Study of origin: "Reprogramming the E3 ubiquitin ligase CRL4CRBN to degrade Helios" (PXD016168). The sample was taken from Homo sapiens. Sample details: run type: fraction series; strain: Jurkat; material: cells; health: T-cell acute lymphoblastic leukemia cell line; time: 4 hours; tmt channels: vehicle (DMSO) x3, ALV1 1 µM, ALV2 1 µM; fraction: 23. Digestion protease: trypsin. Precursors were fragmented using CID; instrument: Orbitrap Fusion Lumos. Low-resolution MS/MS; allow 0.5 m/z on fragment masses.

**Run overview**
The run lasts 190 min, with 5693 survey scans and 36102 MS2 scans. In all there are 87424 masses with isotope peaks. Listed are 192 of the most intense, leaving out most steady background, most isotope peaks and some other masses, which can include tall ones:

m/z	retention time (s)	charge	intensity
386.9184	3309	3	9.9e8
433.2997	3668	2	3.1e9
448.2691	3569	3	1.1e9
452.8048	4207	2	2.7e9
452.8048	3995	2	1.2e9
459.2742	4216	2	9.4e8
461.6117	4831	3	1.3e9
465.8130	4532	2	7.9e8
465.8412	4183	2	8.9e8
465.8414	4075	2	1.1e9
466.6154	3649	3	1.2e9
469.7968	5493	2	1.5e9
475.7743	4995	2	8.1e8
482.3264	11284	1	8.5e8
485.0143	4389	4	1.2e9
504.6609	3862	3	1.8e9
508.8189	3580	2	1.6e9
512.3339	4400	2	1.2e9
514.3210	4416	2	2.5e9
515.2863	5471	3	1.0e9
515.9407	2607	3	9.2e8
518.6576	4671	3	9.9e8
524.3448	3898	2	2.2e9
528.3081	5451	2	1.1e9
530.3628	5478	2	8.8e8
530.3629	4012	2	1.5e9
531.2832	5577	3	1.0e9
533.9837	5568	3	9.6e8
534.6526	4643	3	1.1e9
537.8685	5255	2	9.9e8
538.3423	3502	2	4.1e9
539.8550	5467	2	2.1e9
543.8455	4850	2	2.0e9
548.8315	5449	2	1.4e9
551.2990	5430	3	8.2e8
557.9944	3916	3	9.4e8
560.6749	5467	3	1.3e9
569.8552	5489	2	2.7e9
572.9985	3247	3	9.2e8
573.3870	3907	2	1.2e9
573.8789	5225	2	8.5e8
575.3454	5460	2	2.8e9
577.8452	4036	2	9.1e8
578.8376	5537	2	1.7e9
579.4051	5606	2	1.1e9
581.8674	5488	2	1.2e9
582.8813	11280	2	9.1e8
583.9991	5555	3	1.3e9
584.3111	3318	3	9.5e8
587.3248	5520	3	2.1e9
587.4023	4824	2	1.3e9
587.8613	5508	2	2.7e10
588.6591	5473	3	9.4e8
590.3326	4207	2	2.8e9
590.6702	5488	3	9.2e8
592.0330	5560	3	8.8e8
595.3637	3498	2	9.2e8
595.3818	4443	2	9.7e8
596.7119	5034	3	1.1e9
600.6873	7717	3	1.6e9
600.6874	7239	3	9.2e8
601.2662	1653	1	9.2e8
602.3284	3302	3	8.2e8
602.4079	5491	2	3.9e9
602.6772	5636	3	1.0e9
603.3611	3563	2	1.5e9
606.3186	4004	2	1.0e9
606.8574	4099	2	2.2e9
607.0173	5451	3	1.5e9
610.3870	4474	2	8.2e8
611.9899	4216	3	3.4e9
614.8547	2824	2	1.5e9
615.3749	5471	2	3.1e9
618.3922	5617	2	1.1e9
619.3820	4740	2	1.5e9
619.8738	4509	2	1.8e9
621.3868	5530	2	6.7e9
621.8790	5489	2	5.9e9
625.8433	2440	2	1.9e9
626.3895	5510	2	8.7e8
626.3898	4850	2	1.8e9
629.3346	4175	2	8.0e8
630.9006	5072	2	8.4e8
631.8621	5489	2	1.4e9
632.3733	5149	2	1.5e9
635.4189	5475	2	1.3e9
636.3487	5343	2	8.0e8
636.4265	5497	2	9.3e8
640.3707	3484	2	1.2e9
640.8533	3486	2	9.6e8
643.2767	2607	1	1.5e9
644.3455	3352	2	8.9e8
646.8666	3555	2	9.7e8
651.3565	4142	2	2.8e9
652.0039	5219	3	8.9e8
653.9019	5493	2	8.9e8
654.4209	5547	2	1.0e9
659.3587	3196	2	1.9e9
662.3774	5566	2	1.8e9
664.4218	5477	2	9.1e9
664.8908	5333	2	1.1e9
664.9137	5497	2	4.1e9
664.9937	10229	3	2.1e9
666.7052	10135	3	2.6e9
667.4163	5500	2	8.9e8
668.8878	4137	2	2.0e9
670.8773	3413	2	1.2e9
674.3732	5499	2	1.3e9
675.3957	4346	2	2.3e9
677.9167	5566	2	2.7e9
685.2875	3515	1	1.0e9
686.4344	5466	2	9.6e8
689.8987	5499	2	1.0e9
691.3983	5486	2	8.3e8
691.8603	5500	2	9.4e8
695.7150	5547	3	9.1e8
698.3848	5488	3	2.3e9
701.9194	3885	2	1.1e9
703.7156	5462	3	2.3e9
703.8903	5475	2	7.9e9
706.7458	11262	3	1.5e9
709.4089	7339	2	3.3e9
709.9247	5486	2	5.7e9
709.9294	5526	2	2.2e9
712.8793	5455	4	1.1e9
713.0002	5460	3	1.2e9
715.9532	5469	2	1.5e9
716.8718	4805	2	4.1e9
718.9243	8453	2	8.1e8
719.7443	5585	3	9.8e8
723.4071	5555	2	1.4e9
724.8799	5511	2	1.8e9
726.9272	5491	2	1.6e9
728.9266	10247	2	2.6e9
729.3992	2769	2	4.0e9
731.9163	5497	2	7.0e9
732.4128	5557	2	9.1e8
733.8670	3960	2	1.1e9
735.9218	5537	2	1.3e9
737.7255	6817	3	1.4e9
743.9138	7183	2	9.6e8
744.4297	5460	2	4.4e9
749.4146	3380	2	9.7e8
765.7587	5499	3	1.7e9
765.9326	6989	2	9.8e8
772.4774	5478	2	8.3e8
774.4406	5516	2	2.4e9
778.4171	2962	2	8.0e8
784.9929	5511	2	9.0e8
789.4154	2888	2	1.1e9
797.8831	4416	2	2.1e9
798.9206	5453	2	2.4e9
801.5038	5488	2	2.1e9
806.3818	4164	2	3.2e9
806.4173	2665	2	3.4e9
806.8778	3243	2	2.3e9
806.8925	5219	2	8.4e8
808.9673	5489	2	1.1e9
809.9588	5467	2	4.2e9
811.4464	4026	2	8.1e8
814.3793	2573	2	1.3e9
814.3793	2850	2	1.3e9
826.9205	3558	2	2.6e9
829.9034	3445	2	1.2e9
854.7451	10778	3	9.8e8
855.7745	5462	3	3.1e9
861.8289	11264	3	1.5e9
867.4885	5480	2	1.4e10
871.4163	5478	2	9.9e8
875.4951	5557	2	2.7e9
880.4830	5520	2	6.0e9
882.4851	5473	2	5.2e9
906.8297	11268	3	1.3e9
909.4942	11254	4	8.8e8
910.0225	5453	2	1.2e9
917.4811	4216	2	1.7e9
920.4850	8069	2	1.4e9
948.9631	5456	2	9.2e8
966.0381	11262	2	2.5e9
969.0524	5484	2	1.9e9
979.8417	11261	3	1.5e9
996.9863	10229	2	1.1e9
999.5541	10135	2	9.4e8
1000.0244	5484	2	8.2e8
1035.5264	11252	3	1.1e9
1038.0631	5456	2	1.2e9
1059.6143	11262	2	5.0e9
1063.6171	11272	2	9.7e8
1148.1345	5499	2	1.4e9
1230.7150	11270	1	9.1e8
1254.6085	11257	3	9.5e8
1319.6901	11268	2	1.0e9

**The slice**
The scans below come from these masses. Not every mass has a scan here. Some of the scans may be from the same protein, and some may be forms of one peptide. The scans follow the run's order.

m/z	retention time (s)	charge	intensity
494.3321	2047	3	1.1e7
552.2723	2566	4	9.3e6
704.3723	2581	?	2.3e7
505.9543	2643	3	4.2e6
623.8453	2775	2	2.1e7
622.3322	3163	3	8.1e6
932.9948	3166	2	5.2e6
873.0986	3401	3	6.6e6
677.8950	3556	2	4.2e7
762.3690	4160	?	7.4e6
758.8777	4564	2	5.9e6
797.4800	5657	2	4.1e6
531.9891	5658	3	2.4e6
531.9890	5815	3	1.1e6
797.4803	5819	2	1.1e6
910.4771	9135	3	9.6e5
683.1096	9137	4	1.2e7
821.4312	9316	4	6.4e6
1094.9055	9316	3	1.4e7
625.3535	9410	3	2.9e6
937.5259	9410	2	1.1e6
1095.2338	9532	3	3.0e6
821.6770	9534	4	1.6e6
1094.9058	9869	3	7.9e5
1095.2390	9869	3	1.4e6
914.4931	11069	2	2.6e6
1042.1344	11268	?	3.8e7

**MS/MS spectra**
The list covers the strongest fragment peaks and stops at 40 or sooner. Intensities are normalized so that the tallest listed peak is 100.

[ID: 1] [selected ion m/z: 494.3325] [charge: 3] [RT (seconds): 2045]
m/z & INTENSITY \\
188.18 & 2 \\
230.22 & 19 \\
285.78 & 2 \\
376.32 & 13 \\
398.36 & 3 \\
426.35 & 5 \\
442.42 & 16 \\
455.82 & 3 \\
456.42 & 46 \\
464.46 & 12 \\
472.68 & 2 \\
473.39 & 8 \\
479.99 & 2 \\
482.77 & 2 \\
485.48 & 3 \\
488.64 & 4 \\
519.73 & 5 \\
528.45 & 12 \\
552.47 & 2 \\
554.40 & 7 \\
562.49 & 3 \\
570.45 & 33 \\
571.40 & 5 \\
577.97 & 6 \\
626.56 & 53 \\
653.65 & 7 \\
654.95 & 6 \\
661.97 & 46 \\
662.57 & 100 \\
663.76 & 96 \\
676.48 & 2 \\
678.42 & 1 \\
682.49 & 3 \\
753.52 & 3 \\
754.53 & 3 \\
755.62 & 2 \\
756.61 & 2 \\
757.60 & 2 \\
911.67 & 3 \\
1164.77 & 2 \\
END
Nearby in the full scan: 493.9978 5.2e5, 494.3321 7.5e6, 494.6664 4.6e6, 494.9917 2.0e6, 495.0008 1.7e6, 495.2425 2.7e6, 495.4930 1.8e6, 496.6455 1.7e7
Peak assignments:
b4++: 456.42
y3: 570.45
y1: 376.32
y5++: 528.45
y4++: 464.46
y2: 473.39
b3: 554.40
y6++: 577.97
b2: 426.35
y3 isotope: 571.40
precursor-H2O+++: 488.64
b4: 911.67
a2: 398.36
y3-H2O: 552.47
Best hit: [+229.1629]-PVQK[+229.1629]PPK[+229.1629], probability 0.99
From: Double-stranded RNA-binding protein Staufen homolog 2 (STAU2, Q9NUL3)

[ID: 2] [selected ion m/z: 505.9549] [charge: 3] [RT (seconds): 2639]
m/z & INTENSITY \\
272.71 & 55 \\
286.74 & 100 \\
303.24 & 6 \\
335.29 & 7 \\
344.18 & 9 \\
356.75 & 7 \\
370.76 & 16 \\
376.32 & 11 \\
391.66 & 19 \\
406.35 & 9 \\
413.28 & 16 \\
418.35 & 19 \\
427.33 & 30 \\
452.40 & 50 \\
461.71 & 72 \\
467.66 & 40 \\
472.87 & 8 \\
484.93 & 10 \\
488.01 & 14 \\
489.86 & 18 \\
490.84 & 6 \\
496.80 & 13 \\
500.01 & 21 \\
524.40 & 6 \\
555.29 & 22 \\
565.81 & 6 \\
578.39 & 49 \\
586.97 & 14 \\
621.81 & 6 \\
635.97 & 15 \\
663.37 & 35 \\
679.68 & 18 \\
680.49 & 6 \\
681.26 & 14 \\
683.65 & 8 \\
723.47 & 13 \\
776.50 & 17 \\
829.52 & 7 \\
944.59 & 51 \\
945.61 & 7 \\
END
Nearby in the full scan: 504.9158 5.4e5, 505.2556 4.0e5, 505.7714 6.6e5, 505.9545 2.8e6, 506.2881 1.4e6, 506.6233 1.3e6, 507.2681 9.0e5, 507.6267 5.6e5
Peak assignments:
b3++: 286.74
b10+++: 461.71
y8: 944.59
y5: 663.37
b6++: 427.33
b3-NH3: 555.29
b8+++: 391.66
y6: 776.50
b5++: 370.76
b8++: 586.97
y3: 344.18
y8++: 472.87
y8 isotope: 945.61
b4++: 335.29
y7-H2O: 829.52
y10++: 565.81
Best hit: [+229.1629]-RGEPAIYRPLD, probability 0.99
From: Double-stranded RNA-binding protein Staufen homolog 2 (STAU2, Q9NUL3)

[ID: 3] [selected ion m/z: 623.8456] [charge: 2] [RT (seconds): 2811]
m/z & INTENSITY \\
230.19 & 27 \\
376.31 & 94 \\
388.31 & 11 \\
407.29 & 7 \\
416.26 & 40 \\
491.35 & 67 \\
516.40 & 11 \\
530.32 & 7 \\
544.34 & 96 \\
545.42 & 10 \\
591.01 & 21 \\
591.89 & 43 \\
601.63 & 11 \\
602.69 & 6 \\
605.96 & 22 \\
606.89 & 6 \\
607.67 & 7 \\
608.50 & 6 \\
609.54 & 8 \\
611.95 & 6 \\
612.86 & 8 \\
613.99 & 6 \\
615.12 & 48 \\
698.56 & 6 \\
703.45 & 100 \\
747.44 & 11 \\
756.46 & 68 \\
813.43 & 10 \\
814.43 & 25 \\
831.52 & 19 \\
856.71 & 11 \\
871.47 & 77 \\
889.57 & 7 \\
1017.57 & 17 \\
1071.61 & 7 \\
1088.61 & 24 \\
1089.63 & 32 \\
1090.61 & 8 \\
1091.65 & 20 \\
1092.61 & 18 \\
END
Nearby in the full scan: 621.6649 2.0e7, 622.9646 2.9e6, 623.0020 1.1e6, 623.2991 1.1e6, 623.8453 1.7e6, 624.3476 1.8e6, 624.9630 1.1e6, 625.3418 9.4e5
Peak assignments:
b4: 703.45
y3: 544.34
y1: 376.31
b6: 871.47
b5-H2O or y5-H2O: 756.46
precursor-H2O++: 615.12
b1: 416.26
y6-NH3: 814.43
y6: 831.52
a1: 388.31
y6-H2O: 813.43
y3 isotope: 545.42
y6-H2O++: 407.29
Best hit: [+229.1629]-WGDDAPK[+229.1629], probability 0.75; anything else, probability 0.25
From: Integrator complex subunit 4 (INTS4, Q96HW7), if the peptide is right

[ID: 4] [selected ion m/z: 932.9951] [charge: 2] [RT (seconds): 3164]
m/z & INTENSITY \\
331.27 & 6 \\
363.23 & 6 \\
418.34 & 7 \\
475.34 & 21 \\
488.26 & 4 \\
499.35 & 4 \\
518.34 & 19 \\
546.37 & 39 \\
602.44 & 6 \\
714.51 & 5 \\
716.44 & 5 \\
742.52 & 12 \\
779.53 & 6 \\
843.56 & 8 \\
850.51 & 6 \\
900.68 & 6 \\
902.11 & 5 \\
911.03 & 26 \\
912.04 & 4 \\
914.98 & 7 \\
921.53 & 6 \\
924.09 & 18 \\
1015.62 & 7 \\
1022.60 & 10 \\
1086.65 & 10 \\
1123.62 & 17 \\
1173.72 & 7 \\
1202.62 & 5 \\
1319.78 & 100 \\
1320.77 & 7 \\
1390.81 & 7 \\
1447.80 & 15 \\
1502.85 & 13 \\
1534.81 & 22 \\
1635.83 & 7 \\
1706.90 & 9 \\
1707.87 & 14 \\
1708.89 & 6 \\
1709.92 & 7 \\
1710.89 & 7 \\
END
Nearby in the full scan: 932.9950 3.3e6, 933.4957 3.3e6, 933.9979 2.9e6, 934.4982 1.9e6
Peak assignments:
y13: 1319.78
b4: 546.37
y16: 1534.81
b3: 475.34
a4: 518.34
precursor-H2O++: 924.09
y11: 1123.62
y15: 1447.80
b14: 1502.85
b6: 742.52
y10: 1022.60
b10: 1086.65
b7: 843.56
b9: 1015.62
b2: 418.34
y14: 1390.81
b11: 1173.72
y13 isotope: 1320.77
b1: 331.27
y8: 850.51
y7: 779.53
y3: 363.23
y9: 921.53
a6: 714.51
Best hit: [+229.1629]-TSGAPVTTAASSLETSR, probability 0.99
From: Leukosialin (SPN, P16150)

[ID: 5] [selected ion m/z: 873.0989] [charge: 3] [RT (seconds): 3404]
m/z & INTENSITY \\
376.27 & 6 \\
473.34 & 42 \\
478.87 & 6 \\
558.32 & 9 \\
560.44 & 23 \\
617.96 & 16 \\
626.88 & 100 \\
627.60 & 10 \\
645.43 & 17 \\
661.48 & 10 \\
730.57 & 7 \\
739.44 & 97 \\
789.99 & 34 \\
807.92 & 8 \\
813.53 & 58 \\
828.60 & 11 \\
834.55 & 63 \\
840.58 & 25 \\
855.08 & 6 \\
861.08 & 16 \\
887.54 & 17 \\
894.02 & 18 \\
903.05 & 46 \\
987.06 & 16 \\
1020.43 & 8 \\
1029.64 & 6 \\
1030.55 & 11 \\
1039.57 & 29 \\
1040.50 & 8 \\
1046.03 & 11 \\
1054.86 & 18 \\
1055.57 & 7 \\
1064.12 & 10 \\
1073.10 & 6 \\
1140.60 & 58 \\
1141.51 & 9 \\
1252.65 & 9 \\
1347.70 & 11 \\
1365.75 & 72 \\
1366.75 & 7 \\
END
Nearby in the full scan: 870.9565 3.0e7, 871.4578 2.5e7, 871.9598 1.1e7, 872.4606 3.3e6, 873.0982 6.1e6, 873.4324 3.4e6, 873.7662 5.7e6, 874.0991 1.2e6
Peak assignments:
y9++: 626.88
y11++: 739.44
b12: 1365.75
b10: 1140.60
b7: 813.53
y14++: 903.05
y2: 473.34
y12++: 789.99
b9: 1039.57
precursor-H3PO4+++: 840.58
y3: 560.44
y14-H2O++: 894.02
b5: 645.43
y6: 887.54
y16++: 987.06
y17++: 1030.55
b12-H2O: 1347.70
y4: 661.48
b19-H2O++: 1064.12
y9: 1252.65
b10 isotope: 1141.51
b4: 558.32
b9 isotope: 1040.50
b18-H2O++: 1020.43
y11-H2O++: 730.57
b12 isotope: 1366.75
y7-H3PO4++: 478.87
y1: 376.27
b18++: 1029.64
Best hit: [+229.1629]-EGAASPAPETPQPTS[+79.9663]PETSPK[+229.1629], probability 0.95
From: Coiled-coil domain-containing protein 9 (CCDC9, Q9Y3X0)

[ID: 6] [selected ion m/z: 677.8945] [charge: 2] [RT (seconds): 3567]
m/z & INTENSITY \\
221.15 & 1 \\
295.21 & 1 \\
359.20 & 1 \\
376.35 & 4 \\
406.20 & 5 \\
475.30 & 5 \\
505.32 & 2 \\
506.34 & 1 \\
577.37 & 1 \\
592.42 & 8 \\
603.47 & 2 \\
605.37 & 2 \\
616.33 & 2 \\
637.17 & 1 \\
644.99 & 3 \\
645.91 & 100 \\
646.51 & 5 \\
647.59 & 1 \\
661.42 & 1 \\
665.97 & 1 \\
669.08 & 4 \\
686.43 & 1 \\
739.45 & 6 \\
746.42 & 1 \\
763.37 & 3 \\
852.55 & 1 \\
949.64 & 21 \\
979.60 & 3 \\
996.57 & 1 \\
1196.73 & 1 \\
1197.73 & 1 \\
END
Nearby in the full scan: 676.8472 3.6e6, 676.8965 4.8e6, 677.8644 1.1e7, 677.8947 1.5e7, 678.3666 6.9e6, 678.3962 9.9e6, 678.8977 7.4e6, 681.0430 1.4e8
Peak assignments:
y2: 475.30
precursor-H2O++: 669.08
y1: 376.35
b3: 605.37
y3: 603.47
a3: 577.37
Best hit: [+229.1629]-EFVM[+15.9949]QVK[+229.1629], probability 0.90
From: Double-stranded RNA-binding protein Staufen homolog 2 (STAU2, Q9NUL3) (or a close relative)

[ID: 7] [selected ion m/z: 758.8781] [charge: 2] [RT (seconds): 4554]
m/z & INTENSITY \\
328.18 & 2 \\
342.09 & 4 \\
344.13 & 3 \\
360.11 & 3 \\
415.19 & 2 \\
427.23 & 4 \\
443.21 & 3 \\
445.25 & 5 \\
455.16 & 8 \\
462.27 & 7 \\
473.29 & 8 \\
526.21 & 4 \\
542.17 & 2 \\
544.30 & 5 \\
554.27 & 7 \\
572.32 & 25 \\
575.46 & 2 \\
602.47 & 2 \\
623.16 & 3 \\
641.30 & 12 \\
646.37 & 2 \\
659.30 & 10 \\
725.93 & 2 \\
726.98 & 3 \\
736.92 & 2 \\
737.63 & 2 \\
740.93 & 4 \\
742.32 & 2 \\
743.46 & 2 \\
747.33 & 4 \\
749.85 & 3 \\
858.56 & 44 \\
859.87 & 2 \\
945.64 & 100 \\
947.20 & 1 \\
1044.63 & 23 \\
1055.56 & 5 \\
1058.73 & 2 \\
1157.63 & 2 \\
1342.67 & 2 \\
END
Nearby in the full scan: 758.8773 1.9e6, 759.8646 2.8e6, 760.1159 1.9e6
Peak assignments:
y9: 945.64
y8: 858.56
b5: 572.32
y10: 1044.63
b6-H2O: 641.30
b6: 659.30
b4-H2O: 455.16
y4: 462.27
b5-H2O: 554.27
a5: 544.30
b10: 1055.56
b3-H2O: 342.09
b3: 360.11
precursor-H2O++: 749.85
b13: 1342.67
y5: 575.46
y6: 646.37
y7-H2O: 743.46
Best hit: EDDLVSPDALSTVR, probability 0.99
From: Paladin (PALD1, Q9ULE6)

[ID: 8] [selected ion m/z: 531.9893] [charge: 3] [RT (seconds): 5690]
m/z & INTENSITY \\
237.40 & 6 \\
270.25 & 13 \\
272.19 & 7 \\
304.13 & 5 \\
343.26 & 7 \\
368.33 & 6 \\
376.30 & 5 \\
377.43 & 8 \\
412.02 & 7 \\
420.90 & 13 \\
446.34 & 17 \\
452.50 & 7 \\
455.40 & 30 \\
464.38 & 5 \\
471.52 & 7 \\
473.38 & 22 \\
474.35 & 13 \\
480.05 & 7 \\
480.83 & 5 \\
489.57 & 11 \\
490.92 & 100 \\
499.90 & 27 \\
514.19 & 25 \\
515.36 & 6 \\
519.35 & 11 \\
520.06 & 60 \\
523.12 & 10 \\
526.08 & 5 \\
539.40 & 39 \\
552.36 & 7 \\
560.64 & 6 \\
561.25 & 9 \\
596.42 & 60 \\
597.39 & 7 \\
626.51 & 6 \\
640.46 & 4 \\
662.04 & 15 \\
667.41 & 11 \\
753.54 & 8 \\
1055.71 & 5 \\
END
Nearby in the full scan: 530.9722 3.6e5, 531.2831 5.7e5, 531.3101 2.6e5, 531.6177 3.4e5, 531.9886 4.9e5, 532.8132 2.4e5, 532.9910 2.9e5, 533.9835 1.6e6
Peak assignments:
b8-H2O++: 490.92
y6: 596.42
y5 or b3: 539.40
b7-H2O++: 455.40
b8++: 499.90
b12++: 662.04
b6++: 420.90
y5++ or b3++: 270.25
b9-H2O++ or y11-H2O++: 519.35
y7: 667.41
b5: 753.54
y2: 272.19
y6 isotope: 597.39
b7++: 464.38
precursor-H2O+++: 526.08
b4: 640.46
Best hit: [+229.1629]-LPVTLSSAGPVAPR, probability 0.99
From: Paladin (PALD1, Q9ULE6)

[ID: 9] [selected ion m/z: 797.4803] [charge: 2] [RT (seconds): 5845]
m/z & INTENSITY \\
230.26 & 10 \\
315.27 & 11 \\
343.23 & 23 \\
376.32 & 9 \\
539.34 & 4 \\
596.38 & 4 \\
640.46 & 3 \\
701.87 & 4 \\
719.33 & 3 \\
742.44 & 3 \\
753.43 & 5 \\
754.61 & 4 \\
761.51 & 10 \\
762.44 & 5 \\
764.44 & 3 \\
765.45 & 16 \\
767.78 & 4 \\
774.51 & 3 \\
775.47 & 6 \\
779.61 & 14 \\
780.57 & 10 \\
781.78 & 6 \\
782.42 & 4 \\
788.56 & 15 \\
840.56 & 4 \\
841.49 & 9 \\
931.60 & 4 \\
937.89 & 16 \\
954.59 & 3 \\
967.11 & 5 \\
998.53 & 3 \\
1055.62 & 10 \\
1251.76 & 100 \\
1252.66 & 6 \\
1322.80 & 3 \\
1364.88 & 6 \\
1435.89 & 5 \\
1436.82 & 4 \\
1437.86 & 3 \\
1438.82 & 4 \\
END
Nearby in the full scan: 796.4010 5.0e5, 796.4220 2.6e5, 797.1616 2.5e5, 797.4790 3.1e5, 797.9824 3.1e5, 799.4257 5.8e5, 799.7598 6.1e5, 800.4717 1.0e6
Same neutral mass as scan 8, in a different charge state, but 3 min later. The peaks in common include that scan's b4, b5 and y6.
Peak assignments:
y13: 1251.76
y3 or b1: 343.23
precursor-H2O++: 788.56
a1: 315.27
y11 or b9: 1055.62
y9: 841.49
y13 isotope: 1252.66
b5: 753.43
b6: 840.56
y6: 596.38
b12: 1322.80
b8: 998.53
y10: 954.59
b4: 640.46
Best hit: [+229.1629]-LPVTLSSAGPVAPR, probability 0.99
From: Paladin (PALD1, Q9ULE6)

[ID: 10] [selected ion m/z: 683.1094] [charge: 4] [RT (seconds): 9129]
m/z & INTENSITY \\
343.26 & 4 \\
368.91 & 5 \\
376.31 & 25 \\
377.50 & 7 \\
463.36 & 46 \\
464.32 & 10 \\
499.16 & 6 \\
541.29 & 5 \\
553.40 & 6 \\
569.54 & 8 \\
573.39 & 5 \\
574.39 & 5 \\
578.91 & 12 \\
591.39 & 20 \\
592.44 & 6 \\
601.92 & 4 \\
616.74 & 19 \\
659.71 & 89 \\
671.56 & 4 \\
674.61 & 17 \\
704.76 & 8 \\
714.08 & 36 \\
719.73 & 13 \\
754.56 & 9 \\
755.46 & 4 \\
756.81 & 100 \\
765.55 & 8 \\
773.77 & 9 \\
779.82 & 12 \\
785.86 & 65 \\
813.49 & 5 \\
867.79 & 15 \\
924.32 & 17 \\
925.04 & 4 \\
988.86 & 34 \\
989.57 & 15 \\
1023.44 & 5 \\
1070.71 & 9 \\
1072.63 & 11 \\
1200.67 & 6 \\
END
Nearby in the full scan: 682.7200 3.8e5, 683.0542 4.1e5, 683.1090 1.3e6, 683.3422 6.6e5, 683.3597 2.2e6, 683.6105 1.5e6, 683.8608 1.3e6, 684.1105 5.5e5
Peak assignments:
b16+++: 756.81
b14+++: 659.71
b17+++: 785.86
y2: 463.36
b15+++: 714.08
b14++: 988.86
y1: 376.31
y3: 591.39
b13+++: 616.74
b13++: 924.32
b12++: 867.79
b12+++: 578.91
y2 isotope: 464.32
y4: 754.56
y1 isotope: 377.50
y3 isotope: 592.44
y6++: 499.16
y3-NH3: 574.39
y3-H2O: 573.39
y14+++: 671.56
y4 isotope: 755.46
Best hit: [+229.1629]-MLDENHHLIQC[+57.0215]ILEYQSK[+229.1629], probability 0.99
From: Calcium-responsive transactivator (SS18L1, O75177)

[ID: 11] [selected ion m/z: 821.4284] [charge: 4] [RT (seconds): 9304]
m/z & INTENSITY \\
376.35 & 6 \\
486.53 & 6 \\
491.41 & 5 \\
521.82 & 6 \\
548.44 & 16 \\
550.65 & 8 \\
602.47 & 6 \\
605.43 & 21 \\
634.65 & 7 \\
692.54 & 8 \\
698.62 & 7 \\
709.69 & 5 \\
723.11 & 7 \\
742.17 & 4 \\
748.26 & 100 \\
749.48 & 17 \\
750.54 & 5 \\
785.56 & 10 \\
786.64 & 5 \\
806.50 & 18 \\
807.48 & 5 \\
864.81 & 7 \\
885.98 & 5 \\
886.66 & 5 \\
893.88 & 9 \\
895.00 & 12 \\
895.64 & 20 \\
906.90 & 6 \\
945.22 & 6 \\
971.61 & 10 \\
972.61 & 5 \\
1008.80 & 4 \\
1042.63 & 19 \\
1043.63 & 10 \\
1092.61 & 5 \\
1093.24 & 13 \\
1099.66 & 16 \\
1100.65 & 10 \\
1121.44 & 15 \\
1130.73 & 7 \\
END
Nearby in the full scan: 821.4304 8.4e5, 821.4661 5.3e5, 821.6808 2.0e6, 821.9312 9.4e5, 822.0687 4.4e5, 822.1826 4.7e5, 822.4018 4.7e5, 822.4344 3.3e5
Peak assignments:
b13++: 748.26
y4: 605.43
b8: 1042.63
y7: 806.50
y6: 749.48
b9: 1099.66
y3: 548.44
y22++: 1121.44
y17++: 895.00
b6: 785.56
b8 isotope: 1043.63
b7: 971.61
b9 isotope: 1100.65
y5: 692.54
y1: 376.35
y2: 491.41
y7 isotope: 807.48
y6 isotope: 750.54
b7 isotope: 972.61
b6 isotope: 786.64
y21++: 1092.61
y19++: 1008.80
Best hit: [+229.1629]-NGVVDAWAGPAQVPEEGAVTVTVGGSGGDK[+229.1629], probability 0.90
From: Leukosialin (SPN, P16150)

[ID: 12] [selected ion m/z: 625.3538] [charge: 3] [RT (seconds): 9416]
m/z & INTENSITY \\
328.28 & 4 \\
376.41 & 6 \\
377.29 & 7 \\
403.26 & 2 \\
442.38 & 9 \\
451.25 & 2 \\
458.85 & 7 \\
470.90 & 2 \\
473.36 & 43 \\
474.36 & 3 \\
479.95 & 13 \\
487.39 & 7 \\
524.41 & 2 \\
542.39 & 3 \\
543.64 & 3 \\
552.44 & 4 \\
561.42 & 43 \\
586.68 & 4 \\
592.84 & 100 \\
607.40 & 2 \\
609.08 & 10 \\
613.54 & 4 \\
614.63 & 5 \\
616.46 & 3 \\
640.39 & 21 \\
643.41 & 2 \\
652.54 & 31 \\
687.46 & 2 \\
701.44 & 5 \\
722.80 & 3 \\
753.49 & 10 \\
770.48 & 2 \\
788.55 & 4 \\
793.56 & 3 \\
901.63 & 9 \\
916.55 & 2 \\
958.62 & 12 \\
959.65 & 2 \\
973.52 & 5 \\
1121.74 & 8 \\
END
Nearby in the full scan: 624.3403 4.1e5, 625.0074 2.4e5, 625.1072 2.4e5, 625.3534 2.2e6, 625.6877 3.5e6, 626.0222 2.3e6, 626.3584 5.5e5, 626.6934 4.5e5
Peak assignments:
precursor-H3PO4+++: 592.84
y2: 473.36
b9++: 561.42
b11-H3PO4++: 652.54
y3: 640.39
b8++: 479.95
b8: 958.62
b10-H2O++: 609.08
y4: 753.49
b2: 442.38
b7: 901.63
b9: 1121.74
y6++: 487.39
y4++: 377.29
y5++: 458.85
y1: 376.41
y6: 973.52
b6: 788.55
y4-H3PO4++: 328.28
b9-H2O++: 552.44
y3-H3PO4: 542.39
y2 isotope: 474.36
b8-H2O++: 470.90
b6-H2O: 770.48
y5: 916.55
b8 isotope: 959.65
b5: 687.46
Best hit: [+229.1629]-VISGTTLGYLS[+79.9663]PK[+229.1629], probability 0.99
From: Double-stranded RNA-binding protein Staufen homolog 2 (STAU2, Q9NUL3)

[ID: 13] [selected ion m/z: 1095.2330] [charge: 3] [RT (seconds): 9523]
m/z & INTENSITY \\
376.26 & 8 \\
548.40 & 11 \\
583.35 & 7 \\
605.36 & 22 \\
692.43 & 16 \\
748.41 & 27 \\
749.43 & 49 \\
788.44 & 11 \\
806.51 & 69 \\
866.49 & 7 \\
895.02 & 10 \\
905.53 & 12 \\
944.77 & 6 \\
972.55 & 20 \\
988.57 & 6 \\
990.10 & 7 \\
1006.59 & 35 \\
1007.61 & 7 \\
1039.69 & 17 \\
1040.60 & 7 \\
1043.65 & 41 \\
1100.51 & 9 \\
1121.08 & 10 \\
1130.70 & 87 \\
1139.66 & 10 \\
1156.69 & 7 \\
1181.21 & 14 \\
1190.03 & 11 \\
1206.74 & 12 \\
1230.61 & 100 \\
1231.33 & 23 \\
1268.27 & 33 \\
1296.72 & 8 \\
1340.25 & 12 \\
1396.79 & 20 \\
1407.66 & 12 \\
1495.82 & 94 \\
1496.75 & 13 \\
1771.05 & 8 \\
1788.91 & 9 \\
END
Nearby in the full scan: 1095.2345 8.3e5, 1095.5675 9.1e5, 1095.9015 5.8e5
Against scan 11, the neutral mass is about 0.99 Da heavier. Shared peaks include scan 11's y1, y3, y4, y5, y6, y7, y17++ and y22++.
Peak assignments:
b23-H2O++: 1230.61
b13: 1495.82
b21-H2O++: 1130.70
y7: 806.51
y6: 749.43
b8: 1043.65
y9: 1006.59
b24++: 1268.27
b13++: 748.41
y4: 605.36
b7: 972.55
b12: 1396.79
b19++: 1039.69
y5: 692.43
b22-H2O++: 1181.21
b13 isotope: 1496.75
y8: 905.53
y11: 1206.74
b26++: 1340.25
b22++: 1190.03
y7-H2O: 788.44
y3: 548.40
y17++: 895.02
y22++: 1121.08
b21++: 1139.66
y17: 1788.91
b9: 1100.51
b25++: 1296.72
y1: 376.26
y17-H2O: 1771.05
b4-NH3: 583.35
b18++: 990.10
y23++: 1156.69
y9 isotope: 1007.61
y18++: 944.77
y9-H2O: 988.57
Best hit: [+229.1629]-N[+0.9840]GVVDAWAGPAQVPEEGAVTVTVGGSGGDK[+229.1629], probability 0.90
From: Leukosialin (SPN, P16150)

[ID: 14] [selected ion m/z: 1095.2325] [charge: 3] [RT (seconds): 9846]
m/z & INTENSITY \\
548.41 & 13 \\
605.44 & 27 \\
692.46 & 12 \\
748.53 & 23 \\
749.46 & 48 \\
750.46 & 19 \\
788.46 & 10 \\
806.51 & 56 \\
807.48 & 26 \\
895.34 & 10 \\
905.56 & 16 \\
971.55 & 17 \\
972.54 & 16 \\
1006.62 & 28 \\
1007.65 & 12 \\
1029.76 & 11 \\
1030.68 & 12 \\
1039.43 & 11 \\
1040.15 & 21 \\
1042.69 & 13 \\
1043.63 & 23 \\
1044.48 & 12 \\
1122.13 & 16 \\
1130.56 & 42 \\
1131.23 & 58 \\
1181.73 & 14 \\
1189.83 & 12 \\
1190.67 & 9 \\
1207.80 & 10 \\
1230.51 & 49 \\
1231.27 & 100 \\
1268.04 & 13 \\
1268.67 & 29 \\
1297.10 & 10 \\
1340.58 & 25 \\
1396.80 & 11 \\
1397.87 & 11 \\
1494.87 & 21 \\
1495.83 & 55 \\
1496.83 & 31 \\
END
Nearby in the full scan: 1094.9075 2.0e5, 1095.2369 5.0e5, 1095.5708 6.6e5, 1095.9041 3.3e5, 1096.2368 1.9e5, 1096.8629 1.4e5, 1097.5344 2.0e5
The same precursor as scan 13, but 5 min later. Shared peaks include scan 13's y3, y4, y5, y6, y7, y8, y9 and y17++.
Peak assignments:
y7: 806.51
b13: 1495.83
y6: 749.46
b21-H2O++: 1130.56
b13 isotope: 1496.83
b11: 1268.67
y9: 1006.62
y4: 605.44
y7 isotope: 807.48
b26++: 1340.58
b8: 1043.63
b13++: 748.53
y6 isotope: 750.46
y8: 905.56
y3: 548.41
b8 isotope: 1044.48
y9 isotope: 1007.65
b19-H2O++: 1030.68
y5: 692.46
b12: 1396.80
b12 isotope: 1397.87
y17++: 895.34
b25++: 1297.10
y7-H2O: 788.46
Best hit: [+229.1629]-N[+0.9840]GVVDAWAGPAQVPEEGAVTVTVGGSGGDK[+229.1629], probability 0.80; anything else, probability 0.20
From: Leukosialin (SPN, P16150), if the peptide is right

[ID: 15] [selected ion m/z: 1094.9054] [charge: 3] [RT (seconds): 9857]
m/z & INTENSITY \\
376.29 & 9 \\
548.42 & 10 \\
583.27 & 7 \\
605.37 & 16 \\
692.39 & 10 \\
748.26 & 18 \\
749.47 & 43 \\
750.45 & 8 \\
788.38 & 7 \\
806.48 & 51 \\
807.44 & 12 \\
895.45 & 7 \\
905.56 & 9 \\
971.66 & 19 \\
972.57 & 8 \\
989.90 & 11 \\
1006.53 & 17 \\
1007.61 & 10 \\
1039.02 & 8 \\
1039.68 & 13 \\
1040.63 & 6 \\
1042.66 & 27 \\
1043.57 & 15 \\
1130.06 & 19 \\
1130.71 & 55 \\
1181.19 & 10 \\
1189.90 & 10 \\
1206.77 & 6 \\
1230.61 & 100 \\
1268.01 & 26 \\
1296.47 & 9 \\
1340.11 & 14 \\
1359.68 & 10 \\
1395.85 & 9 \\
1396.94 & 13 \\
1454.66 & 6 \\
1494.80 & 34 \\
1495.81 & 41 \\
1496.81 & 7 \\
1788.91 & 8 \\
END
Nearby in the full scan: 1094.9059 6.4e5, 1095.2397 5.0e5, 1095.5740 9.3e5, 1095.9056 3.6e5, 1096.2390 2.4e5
The same neutral mass as scan 11, at another charge, but 9 min later. Recurring here: that scan's b8, y1, y3, y4, y5, y6, y7 and y17++.
Peak assignments:
b23-H2O++: 1230.61
y7: 806.48
y6: 749.47
b13: 1494.80
b8: 1042.66
b24++: 1268.01
b21-H2O++: 1130.06
b7: 971.66
y9: 1006.53
y4: 605.37
b8 isotope: 1043.57
b26++: 1340.11
b28++: 1396.94
y7 isotope: 807.44
b18++: 989.90
y9 isotope: 1007.61
b22++: 1189.90
y5: 692.39
y3: 548.42
b12: 1395.85
y1: 376.29
b25++: 1296.47
y8: 905.56
b19++: 1039.02
y6 isotope: 750.45
y17: 1788.91
b7 isotope: 972.57
y7-H2O: 788.38
y17++: 895.45
y11: 1206.77
b29++: 1454.66
Best hit: [+229.1629]-NGVVDAWAGPAQVPEEGAVTVTVGGSGGDK[+229.1629], probability 0.99
From: Leukosialin (SPN, P16150)

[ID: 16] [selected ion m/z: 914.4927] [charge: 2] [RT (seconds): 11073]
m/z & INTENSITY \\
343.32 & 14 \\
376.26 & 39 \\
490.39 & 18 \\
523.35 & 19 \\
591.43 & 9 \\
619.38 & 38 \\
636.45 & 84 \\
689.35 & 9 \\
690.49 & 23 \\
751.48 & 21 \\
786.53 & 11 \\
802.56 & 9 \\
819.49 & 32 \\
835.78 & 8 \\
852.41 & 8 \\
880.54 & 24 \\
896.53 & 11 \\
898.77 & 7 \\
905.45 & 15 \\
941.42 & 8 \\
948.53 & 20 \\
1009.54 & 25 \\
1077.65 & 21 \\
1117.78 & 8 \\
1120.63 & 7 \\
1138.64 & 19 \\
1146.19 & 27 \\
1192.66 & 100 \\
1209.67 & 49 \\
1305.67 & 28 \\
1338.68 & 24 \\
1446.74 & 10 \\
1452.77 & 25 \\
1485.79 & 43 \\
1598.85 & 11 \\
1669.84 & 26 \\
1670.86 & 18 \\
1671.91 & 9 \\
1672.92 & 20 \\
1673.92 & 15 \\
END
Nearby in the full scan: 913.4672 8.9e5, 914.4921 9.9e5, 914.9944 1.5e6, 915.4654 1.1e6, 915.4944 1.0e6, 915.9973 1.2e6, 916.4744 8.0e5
Peak assignments:
b8: 1192.66
y3: 636.45
y8: 1209.67
y10: 1485.79
y1: 376.26
b3: 619.38
b5: 819.49
b9: 1305.67
b10: 1452.77
y6: 1009.54
y5: 880.54
y9: 1338.68
b4: 690.49
y4: 751.48
b7: 1077.65
b6: 948.53
y7: 1138.64
y2: 523.35
b2: 490.39
precursor-H2O++: 905.45
b1: 343.32
a3: 591.43
y7-H2O: 1120.63
Best hit: [+229.1629]-LFEAEEQ[+0.9840]DLFK[+229.1629], probability 0.99
From: EH domain-containing protein 1 (EHD1, Q9H4M9)

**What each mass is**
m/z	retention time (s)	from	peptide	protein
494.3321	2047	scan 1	[+229.1629]-PVQK[+229.1629]PPK[+229.1629]	STAU2
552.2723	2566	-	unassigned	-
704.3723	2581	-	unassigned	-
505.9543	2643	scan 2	[+229.1629]-RGEPAIYRPLD	STAU2
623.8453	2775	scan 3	[+229.1629]-WGDDAPK[+229.1629] (uncertain)	INTS4, if the peptide is right
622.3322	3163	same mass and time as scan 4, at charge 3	[+229.1629]-TSGAPVTTAASSLETSR	SPN
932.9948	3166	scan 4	[+229.1629]-TSGAPVTTAASSLETSR	SPN
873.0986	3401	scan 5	[+229.1629]-EGAASPAPETPQPTS[+79.9663]PETSPK[+229.1629]	CCDC9
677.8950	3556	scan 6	[+229.1629]-EFVM[+15.9949]QVK[+229.1629]	STAU2 (or a close relative)
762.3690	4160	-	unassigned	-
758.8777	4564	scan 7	EDDLVSPDALSTVR	PALD1
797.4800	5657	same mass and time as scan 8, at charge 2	[+229.1629]-LPVTLSSAGPVAPR	PALD1
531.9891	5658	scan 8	[+229.1629]-LPVTLSSAGPVAPR	PALD1
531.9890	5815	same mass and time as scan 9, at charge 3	[+229.1629]-LPVTLSSAGPVAPR	PALD1
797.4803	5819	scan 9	[+229.1629]-LPVTLSSAGPVAPR	PALD1
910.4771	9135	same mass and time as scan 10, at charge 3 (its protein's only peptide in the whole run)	[+229.1629]-MLDENHHLIQC[+57.0215]ILEYQSK[+229.1629]	SS18L1 (rests on one peptide)
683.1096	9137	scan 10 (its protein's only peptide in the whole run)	[+229.1629]-MLDENHHLIQC[+57.0215]ILEYQSK[+229.1629]	SS18L1 (rests on one peptide)
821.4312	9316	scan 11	[+229.1629]-NGVVDAWAGPAQVPEEGAVTVTVGGSGGDK[+229.1629]	SPN
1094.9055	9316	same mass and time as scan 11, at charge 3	[+229.1629]-NGVVDAWAGPAQVPEEGAVTVTVGGSGGDK[+229.1629]	SPN
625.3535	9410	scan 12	[+229.1629]-VISGTTLGYLS[+79.9663]PK[+229.1629]	STAU2
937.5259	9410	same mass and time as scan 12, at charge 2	[+229.1629]-VISGTTLGYLS[+79.9663]PK[+229.1629]	STAU2
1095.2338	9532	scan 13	[+229.1629]-N[+0.9840]GVVDAWAGPAQVPEEGAVTVTVGGSGGDK[+229.1629]	SPN
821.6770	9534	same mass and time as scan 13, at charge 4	[+229.1629]-N[+0.9840]GVVDAWAGPAQVPEEGAVTVTVGGSGGDK[+229.1629]	SPN
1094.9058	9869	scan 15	[+229.1629]-NGVVDAWAGPAQVPEEGAVTVTVGGSGGDK[+229.1629]	SPN
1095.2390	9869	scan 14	[+229.1629]-N[+0.9840]GVVDAWAGPAQVPEEGAVTVTVGGSGGDK[+229.1629] (uncertain)	SPN, if the peptide is right
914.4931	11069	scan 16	[+229.1629]-LFEAEEQ[+0.9840]DLFK[+229.1629]	EHD1
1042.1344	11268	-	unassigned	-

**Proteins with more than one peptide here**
- Scans 1, 2, 6 and 12: 4 peptides of Double-stranded RNA-binding protein Staufen homolog 2 (STAU2, Q9NUL3). These scans cover residues 78-84, 107-117, 339-345 and 430-442 of its 570 residues. 1 of the peptides could also come from a close relative.
- Scans 4, 11, 13 and 15: 2 peptides of Leukosialin (SPN, P16150). These scans cover residues 146-162 and 297-326 of its 400 residues. Scan 14 may belong here too.
- Scans 7, 8 and 9: 2 peptides of Paladin (PALD1, Q9ULE6). These scans cover residues 463-476 and 486-499 of its 856 residues.